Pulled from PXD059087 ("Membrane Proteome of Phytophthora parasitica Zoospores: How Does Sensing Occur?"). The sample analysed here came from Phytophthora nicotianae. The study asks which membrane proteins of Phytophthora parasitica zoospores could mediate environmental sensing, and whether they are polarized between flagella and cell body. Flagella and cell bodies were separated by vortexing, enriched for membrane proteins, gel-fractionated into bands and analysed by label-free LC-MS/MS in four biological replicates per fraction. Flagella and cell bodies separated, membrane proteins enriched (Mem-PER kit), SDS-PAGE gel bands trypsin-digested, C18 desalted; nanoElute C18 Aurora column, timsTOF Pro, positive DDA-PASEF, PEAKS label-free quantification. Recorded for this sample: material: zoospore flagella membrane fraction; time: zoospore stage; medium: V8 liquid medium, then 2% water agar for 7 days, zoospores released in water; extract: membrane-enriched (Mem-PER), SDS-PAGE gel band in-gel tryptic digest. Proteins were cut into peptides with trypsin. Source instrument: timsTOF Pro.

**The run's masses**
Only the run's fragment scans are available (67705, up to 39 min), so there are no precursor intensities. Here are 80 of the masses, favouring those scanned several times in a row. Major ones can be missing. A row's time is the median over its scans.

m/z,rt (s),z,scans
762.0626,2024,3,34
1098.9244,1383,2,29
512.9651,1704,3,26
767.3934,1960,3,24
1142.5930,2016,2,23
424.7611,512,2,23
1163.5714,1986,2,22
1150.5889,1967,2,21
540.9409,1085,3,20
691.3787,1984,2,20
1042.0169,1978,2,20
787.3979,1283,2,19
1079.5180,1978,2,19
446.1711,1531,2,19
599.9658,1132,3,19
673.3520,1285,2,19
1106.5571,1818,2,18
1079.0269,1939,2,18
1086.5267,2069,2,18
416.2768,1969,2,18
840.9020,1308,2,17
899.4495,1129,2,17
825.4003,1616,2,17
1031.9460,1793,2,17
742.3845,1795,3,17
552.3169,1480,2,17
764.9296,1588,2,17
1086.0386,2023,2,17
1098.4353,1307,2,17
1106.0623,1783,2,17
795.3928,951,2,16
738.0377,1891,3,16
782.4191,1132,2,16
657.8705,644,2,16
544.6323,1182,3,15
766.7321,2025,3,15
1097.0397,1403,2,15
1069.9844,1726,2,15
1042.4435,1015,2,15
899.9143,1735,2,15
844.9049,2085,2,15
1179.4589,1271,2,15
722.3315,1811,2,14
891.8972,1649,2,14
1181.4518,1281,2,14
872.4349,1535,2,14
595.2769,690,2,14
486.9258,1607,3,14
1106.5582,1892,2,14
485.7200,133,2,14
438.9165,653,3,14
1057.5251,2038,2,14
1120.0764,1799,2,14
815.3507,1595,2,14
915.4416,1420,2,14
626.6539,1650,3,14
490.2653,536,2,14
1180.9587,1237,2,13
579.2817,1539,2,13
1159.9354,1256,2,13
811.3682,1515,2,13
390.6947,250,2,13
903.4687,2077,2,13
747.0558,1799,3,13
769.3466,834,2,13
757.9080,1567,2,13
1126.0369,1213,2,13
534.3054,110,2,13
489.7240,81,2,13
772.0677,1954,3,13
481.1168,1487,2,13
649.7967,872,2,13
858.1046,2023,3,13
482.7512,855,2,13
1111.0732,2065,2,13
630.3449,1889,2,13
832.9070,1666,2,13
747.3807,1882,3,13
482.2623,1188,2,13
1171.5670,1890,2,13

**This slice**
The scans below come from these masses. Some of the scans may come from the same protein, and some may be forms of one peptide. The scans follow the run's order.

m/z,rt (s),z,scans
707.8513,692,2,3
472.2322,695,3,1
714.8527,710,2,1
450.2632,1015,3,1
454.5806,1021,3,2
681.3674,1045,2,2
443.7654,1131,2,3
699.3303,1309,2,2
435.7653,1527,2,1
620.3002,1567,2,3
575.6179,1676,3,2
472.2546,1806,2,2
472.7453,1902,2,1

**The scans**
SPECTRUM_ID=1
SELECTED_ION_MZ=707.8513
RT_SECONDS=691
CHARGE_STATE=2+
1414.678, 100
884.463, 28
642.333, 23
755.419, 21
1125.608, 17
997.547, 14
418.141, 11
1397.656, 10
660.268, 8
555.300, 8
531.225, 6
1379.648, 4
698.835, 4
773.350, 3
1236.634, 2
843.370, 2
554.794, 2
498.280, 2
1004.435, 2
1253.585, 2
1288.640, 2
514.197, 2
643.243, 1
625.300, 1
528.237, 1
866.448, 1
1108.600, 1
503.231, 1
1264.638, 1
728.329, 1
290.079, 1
Proposed sequence: C(cam)EQLEISGSHVR
Confidence in the match: probable, 90%
Could also be: none found
Fragment annotation: {"498.28": "y4+", "555.30": "y5+", "642.33": "y6+", "755.42": "y7+", "884.46": "y8+", "997.55": "y9+", "1125.61": "y10+", "290.08": "b2+", "418.14": "b3+", "531.23": "b4+", "660.27": "b5+", "773.35": "b6+", "1004.44": "b9+", "866.45": "y8-H2O+", "554.79": "y10-NH3++", "1236.63": "y11-H2O+", "514.20": "b4-NH3+", "643.24": "b5-NH3+", "503.23": "a4+", "698.84": "parent-H2O++", "1414.68": "parent+"}

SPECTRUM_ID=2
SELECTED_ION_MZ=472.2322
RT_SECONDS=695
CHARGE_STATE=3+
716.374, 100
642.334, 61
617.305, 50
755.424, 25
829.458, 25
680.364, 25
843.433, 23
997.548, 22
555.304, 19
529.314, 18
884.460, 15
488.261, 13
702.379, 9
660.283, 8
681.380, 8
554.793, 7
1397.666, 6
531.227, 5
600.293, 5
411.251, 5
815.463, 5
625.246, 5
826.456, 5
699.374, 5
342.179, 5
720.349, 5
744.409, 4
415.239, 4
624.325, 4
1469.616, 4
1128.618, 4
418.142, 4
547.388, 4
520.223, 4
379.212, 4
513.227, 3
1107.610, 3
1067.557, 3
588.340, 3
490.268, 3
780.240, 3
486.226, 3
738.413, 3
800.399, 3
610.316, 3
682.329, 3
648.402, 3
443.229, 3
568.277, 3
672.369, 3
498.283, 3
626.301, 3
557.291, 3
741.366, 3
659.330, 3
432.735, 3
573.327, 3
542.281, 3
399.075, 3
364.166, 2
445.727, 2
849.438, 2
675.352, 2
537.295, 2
The same neutral mass as scan 1, in a different charge state and at about the same time. The peaks in common include that scan's b3+, b4+, y4+, y5+, y6+, y7+, y8+ and y9+.
Proposed sequence: C(cam)EQLEISGSHVR
Confidence in the match: confident, 99%
Could also be: none found
Fragment annotation: {"411.25": "y3+", "498.28": "y4+", "555.30": "y5+", "642.33": "y6+", "755.42": "y7+", "884.46": "y8+", "997.55": "y9+", "418.14": "b3+", "531.23": "b4+", "537.30": "y5-H2O+", "624.33": "y6-H2O+", "490.27": "y9-H2O++", "1107.61": "y10-H2O+", "554.79": "y10-NH3++"}
Likely co-fragmented peptide: LLVEAQNR/2 at m/z 471.77, with y4+ 488.26, y5+ 617.31, y6+ 716.37, y7+ 829.46

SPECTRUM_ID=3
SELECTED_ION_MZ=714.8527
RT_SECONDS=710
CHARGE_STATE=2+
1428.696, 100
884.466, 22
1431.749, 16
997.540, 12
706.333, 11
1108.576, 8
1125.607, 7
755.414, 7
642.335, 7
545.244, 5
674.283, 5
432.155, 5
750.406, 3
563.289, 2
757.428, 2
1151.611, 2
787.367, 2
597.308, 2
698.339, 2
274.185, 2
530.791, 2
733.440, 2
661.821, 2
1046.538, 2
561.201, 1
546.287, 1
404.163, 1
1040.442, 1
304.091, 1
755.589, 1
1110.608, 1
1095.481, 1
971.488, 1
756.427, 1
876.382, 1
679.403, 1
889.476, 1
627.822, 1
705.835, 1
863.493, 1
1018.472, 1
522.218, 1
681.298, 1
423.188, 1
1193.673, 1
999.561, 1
Against scan 1, the neutral mass is about 14.00 Da heavier. The peaks in common include scan 1's y6+, y7+, y8+, y9+ and y10+. Moved by the same mass: that scan's b3+ to 432.16, b5+ to 674.28, b6+ to 787.37.
Proposed sequence: C(cam)E(me)QLEISGSHVR
Confidence in the match: probable, 90%
Could also be: none found
Fragment annotation: {"274.19": "y2+", "642.34": "y6+", "755.41": "y7+", "884.47": "y8+", "997.54": "y9+", "1125.61": "y10+", "304.09": "b2+", "432.16": "b3+", "545.24": "b4+", "674.28": "b5+", "787.37": "b6+", "1108.58": "y10-NH3+", "404.16": "a3+", "705.84": "parent-H2O++", "706.33": "parent-NH3++", "1428.70": "parent+"}

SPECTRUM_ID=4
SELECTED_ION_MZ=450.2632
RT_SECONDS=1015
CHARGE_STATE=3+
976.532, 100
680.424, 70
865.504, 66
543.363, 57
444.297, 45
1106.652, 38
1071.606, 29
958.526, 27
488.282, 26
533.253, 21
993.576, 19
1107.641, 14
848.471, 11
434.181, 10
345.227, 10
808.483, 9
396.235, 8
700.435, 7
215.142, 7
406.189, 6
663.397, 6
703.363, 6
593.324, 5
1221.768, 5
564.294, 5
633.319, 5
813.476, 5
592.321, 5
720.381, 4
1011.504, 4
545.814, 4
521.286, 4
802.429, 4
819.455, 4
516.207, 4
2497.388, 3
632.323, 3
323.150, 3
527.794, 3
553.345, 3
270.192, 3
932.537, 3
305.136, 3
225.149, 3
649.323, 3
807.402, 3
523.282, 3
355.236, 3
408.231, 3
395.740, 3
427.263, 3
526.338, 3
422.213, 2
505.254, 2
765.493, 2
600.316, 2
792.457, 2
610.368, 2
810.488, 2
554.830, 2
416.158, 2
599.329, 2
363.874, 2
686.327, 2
Proposed sequence: ELLQGQHVVAVR
Confidence in the match: confident, 99%
Could also be: none found
Fragment annotation: {"345.23": "y3+", "444.30": "y4+", "543.36": "y5+", "680.42": "y6+", "808.48": "y7+", "865.50": "y8+", "993.58": "y9+", "1106.65": "y10+", "610.37": "y11++", "427.26": "y4-NH3+", "526.34": "y5-NH3+", "663.40": "y6-NH3+", "396.24": "y7-NH3++", "848.47": "y8-NH3+", "976.53": "y9-NH3+", "523.28": "b5-H2O+", "215.14": "a2+", "323.15": "internal GQH", "355.24": "internal LLQ"}

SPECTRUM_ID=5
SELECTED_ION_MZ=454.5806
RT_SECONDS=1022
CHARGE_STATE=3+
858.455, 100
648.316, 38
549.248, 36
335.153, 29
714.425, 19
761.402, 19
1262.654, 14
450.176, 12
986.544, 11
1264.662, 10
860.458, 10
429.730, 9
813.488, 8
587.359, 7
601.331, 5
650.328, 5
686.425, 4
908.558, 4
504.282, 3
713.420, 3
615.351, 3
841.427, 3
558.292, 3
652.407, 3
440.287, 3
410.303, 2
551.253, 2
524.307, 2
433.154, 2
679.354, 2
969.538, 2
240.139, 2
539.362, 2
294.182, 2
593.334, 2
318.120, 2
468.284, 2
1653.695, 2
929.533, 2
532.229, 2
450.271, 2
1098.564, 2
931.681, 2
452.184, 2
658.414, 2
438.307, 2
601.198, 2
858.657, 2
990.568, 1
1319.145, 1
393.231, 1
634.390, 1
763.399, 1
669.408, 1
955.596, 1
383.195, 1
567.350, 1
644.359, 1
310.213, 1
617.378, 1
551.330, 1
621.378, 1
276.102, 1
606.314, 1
Proposed sequence: VFEKPIVVDC(cam)R
Confidence in the match: confident, 99%
Could also be: none found
Fragment annotation: {"335.15": "y2+", "450.18": "y3+", "549.25": "y4+", "648.32": "y5+", "761.40": "y6+", "858.46": "y7+", "429.73": "y7++", "986.54": "y8+", "558.29": "y9++", "1262.65": "y10+", "504.28": "b4+", "601.33": "b5+", "714.43": "b6+", "813.49": "b7+", "318.12": "y2-NH3+", "433.15": "y3-NH3+", "532.23": "y4-NH3+", "841.43": "y7-NH3+", "1098.56": "y9-NH3+", "686.43": "a6+", "310.21": "internal PIV", "438.31": "internal KPIV", "468.28": "internal EKPI", "524.31": "internal PIVVD"}

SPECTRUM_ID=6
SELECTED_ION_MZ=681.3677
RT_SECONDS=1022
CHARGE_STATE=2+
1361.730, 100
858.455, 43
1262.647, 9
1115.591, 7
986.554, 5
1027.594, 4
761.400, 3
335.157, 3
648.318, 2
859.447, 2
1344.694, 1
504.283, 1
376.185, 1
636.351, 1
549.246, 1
Same neutral mass as scan 5, at another charge and at about the same time. Shared peaks include that scan's b4+, y4+, y5+, y6+, y7+, y8+ and y10+.
Proposed sequence: VFEKPIVVDC(cam)R
Confidence in the match: confident, 99%
Could also be: none found
Fragment annotation: {"549.25": "y4+", "648.32": "y5+", "761.40": "y6+", "858.46": "y7+", "986.55": "y8+", "1115.59": "y9+", "1262.65": "y10+", "376.19": "b3+", "504.28": "b4+", "1027.59": "b9+", "1361.73": "parent+"}

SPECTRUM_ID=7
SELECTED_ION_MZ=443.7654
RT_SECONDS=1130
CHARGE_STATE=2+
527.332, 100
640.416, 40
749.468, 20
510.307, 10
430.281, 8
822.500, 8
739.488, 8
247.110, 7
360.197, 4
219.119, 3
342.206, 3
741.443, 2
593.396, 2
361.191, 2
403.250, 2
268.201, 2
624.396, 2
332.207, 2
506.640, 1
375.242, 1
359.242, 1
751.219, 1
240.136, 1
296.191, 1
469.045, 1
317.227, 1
Proposed sequence: M(ox)VIPAALR
Confidence in the match: confident, 99%
Could also be: none found
Fragment annotation: {"359.24": "y3+", "430.28": "y4+", "527.33": "y5+", "640.42": "y6+", "739.49": "y7+", "247.11": "b2+", "360.20": "b3+", "510.31": "y5-NH3+", "219.12": "a2+", "332.21": "a3+", "240.14": "internal PAA"}

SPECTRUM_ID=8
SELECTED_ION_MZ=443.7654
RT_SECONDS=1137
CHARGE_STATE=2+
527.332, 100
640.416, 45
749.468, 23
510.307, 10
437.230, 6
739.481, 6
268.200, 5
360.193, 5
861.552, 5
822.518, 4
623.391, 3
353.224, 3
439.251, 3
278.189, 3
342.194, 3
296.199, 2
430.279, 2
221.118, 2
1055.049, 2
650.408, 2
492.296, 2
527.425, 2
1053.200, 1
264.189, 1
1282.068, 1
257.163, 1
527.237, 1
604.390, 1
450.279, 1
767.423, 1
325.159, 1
Same precursor as scan 7 and at about the same time. The peaks in common include scan 7's b3+, y4+, y5+, y6+ and y7+.
Proposed sequence: M(ox)VIPAALR
Confidence in the match: confident, 99%
Could also be: none found
Fragment annotation: {"430.28": "y4+", "527.33": "y5+", "640.42": "y6+", "739.48": "y7+", "360.19": "b3+", "510.31": "y5-NH3+", "623.39": "y6-NH3+", "296.20": "b3-CH4SO+"}

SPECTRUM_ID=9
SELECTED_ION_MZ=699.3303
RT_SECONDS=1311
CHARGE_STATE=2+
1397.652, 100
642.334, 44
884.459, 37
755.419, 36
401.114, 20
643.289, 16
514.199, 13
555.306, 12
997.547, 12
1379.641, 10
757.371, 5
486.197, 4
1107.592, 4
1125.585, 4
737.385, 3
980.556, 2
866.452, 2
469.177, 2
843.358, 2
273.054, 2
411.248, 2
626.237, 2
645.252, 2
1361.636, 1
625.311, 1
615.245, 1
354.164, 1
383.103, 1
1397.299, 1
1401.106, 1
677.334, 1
Against scan 2, this peptide measures about 17.03 Da lighter. Recurring here: that scan's y3+, y5+, y6+, y7+, y8+ and y9+. Moved by the same mass: that scan's b3+ to 401.11, b4+ to 514.20.
Proposed sequence: C(pyrocam)EQLEISGSHVR
Confidence in the match: likely, 75%
Could also be: none found
Fragment annotation: {"411.25": "y3+", "555.31": "y5+", "642.33": "y6+", "755.42": "y7+", "884.46": "y8+", "997.55": "y9+", "273.05": "b2+", "401.11": "b3+", "514.20": "b4+", "843.36": "b7+", "625.31": "y6-NH3+", "866.45": "y8-H2O+", "1107.59": "y10-H2O+", "383.10": "b3-H2O+", "1397.65": "parent+"}

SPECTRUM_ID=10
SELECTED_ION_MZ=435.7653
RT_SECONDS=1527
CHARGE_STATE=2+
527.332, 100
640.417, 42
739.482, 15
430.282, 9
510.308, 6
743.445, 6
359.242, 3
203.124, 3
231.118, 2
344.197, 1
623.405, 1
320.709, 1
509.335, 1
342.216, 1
Relative to scan 7, the neutral mass is about 16.00 Da lighter. Shared peaks include scan 7's y3+, y4+, y5+, y6+ and y7+. Moved by the same mass: scan 7's b3+ to 344.20.
Proposed sequence: MVIPAALR
Confidence in the match: confident, 99%
Could also be: none found
Fragment annotation: {"359.24": "y3+", "430.28": "y4+", "527.33": "y5+", "640.42": "y6+", "320.71": "y6++", "739.48": "y7+", "231.12": "b2+", "344.20": "b3+", "342.22": "y3-NH3+", "510.31": "y5-NH3+", "203.12": "a2+"}

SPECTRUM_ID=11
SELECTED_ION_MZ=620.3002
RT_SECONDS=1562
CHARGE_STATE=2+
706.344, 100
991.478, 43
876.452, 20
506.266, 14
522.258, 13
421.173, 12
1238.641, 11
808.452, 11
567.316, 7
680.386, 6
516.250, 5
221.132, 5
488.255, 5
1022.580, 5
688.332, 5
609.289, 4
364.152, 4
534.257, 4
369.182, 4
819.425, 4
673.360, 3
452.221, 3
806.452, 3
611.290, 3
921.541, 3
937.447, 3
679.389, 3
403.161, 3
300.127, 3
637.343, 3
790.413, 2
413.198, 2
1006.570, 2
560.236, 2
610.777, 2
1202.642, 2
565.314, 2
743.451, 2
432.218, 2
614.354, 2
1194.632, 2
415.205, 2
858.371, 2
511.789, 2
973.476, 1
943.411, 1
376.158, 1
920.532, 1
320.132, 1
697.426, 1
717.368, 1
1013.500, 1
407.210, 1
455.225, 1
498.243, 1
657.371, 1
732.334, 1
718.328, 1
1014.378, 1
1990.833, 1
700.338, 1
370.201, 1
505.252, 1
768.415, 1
Proposed sequence: TFDGIPSPYDK
Confidence in the match: confident, 99%
Could also be: none found
Fragment annotation: {"522.26": "y4+", "609.29": "y5+", "706.34": "y6+", "819.43": "y7+", "876.45": "y8+", "991.48": "y9+", "364.15": "b3+", "421.17": "b4+", "534.26": "b5+", "688.33": "y6-H2O+", "403.16": "b4-H2O+", "516.25": "b5-H2O+", "700.34": "b7-H2O+", "221.13": "a2+", "506.27": "a5+", "611.29": "parent-H2O++", "560.24": "internal PSPYD"}

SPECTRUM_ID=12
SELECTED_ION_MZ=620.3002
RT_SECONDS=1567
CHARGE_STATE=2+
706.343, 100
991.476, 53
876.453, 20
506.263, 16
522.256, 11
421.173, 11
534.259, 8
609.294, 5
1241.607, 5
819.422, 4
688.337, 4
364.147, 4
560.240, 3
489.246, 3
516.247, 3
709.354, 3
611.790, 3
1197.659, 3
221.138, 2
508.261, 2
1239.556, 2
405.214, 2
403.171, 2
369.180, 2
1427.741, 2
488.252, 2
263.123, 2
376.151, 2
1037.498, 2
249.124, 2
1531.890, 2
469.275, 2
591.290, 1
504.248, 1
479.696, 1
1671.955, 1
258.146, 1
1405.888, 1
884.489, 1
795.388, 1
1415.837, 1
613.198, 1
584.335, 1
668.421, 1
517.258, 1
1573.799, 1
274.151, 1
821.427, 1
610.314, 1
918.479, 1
Same precursor as scan 11 and at about the same time. The peaks in common include scan 11's b4+, b5+, y4+, y5+, y6+, y7+, y8+ and y9+.
Proposed sequence: TFDGIPSPYDK
Confidence in the match: confident, 99%
Could also be: none found
Fragment annotation: {"522.26": "y4+", "609.29": "y5+", "706.34": "y6+", "819.42": "y7+", "876.45": "y8+", "991.48": "y9+", "249.12": "b2+", "364.15": "b3+", "421.17": "b4+", "534.26": "b5+", "504.25": "y4-H2O+", "688.34": "y6-H2O+", "516.25": "b5-H2O+", "506.26": "a5+", "611.79": "parent-NH3++", "376.15": "internal PYD", "560.24": "internal PSPYD"}

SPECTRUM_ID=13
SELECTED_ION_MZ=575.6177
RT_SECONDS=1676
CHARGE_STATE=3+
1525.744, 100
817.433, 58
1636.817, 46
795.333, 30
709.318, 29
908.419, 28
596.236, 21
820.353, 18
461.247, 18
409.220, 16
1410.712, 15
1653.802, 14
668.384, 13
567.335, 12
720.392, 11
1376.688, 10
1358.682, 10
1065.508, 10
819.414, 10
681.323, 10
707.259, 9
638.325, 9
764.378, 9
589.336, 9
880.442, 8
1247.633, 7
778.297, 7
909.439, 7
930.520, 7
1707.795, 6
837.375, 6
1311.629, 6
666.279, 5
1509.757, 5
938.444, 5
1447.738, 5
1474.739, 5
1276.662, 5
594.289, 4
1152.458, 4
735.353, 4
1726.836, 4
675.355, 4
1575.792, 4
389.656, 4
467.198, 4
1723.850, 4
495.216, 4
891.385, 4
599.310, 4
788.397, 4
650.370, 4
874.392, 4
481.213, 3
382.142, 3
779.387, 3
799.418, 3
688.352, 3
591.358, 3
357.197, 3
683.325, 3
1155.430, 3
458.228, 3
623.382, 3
Proposed sequence: no confident match

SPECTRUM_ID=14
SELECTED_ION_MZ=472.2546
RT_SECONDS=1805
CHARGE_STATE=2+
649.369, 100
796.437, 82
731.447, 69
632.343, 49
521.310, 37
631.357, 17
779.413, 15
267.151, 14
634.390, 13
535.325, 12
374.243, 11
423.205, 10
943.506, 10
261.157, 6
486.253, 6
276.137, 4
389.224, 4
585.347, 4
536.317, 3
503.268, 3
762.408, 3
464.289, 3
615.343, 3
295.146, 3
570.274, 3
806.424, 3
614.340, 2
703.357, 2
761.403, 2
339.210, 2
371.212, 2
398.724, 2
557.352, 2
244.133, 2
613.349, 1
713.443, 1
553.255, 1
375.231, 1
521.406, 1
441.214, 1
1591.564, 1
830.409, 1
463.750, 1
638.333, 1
Proposed sequence: FFQFLNK
Confidence in the match: confident, 99%
Could also be: none found
Fragment annotation: {"261.16": "y2+", "374.24": "y3+", "521.31": "y4+", "649.37": "y5+", "796.44": "y6+", "398.72": "y6++", "295.15": "b2+", "423.21": "b3+", "570.27": "b4+", "244.13": "y2-NH3+", "632.34": "y5-NH3+", "779.41": "y6-NH3+", "267.15": "a2+", "463.75": "parent-NH3++", "943.51": "parent+", "276.14": "internal FQ"}

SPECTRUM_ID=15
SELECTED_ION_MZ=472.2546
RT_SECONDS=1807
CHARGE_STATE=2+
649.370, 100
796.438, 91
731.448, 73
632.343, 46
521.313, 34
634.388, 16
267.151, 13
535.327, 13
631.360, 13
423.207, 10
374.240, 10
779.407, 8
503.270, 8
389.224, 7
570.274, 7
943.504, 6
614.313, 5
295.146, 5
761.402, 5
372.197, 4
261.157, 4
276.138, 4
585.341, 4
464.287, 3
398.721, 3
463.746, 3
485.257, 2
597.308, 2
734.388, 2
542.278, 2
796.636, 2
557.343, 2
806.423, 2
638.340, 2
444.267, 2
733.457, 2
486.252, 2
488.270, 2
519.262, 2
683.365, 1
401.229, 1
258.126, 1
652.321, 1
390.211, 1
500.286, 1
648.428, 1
Same precursor as scan 14 and at about the same time. The peaks in common include scan 14's b3+, b4+, y2+, y3+, y4+, y5+, y6+ and y6++.
Proposed sequence: FFQFLNK
Confidence in the match: confident, 99%
Could also be: none found
Fragment annotation: {"261.16": "y2+", "374.24": "y3+", "521.31": "y4+", "649.37": "y5+", "796.44": "y6+", "398.72": "y6++", "295.15": "b2+", "423.21": "b3+", "570.27": "b4+", "683.37": "b5+", "632.34": "y5-NH3+", "779.41": "y6-NH3+", "390.21": "y6-NH3++", "267.15": "a2+", "542.28": "a4+", "463.75": "parent-NH3++", "943.50": "parent+", "276.14": "internal FQ"}

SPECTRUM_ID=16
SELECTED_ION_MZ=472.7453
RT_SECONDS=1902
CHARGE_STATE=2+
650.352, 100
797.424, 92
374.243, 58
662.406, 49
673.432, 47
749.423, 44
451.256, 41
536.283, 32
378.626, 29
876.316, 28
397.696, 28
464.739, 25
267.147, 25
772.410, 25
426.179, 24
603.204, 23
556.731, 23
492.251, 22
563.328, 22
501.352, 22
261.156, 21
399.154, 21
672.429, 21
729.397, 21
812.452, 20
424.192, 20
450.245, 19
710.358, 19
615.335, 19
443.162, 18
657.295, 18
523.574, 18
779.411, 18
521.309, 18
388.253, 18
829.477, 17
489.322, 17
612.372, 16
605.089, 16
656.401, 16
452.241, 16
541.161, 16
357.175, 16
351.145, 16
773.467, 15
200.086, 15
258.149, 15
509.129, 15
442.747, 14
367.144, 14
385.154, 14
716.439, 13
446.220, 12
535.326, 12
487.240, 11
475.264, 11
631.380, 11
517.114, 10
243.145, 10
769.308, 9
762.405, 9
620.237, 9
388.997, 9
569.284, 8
Against scan 14, the neutral mass is about 0.98 Da heavier. Shared peaks include that scan's y2+, y3+ and y4+. Moved by the same mass: that scan's b3+ to 424.19, y5+ to 650.35, y6+ to 797.42.
Proposed sequence: FFQ(deam)FLNK
Confidence in the match: confident, 99%
Could also be: none found
Fragment annotation: {"261.16": "y2+", "374.24": "y3+", "521.31": "y4+", "650.35": "y5+", "797.42": "y6+", "424.19": "b3+", "243.15": "y2-H2O+", "267.15": "a2+"}

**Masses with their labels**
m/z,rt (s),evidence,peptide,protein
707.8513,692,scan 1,C(cam)EQLEISGSHVR,Ribosomal protein L13 (W2JUG3)
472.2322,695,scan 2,C(cam)EQLEISGSHVR,Ribosomal protein L13 (W2JUG3)
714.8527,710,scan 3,C(cam)E(me)QLEISGSHVR,Ribosomal protein L13 (W2JUG3)
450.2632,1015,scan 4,ELLQGQHVVAVR,Ribosomal protein L13 (W2JUG3)
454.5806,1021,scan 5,VFEKPIVVDC(cam)R,Ribosomal protein L13 (W2JUG3)
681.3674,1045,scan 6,VFEKPIVVDC(cam)R,Ribosomal protein L13 (W2JUG3)
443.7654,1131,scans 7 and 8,M(ox)VIPAALR,Ribosomal protein L13 (W2JUG3)
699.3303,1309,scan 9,C(pyrocam)EQLEISGSHVR (uncertain),"Ribosomal protein L13 (W2JUG3), if the peptide is right"
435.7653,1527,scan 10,MVIPAALR,Ribosomal protein L13 (W2JUG3)
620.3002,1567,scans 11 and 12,TFDGIPSPYDK,Ribosomal protein L13 (W2JUG3)
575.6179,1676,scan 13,no label,-
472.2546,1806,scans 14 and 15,FFQFLNK,Ribosomal protein L13 (W2JUG3)
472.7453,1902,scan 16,FFQ(deam)FLNK,Ribosomal protein L13 (W2JUG3)

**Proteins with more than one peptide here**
- Scans 1, 2, 3, 4, 5, 6, 7, 8, 10, 11, 12, 14, 15 and 16: 6 peptides of Ribosomal protein L13 (AM587_10011751, W2JUG3). These scans cover residues 2-12, 26-49, 54-60, 104-114 and 118-125 of its 203 residues. Scan 9 may belong here too.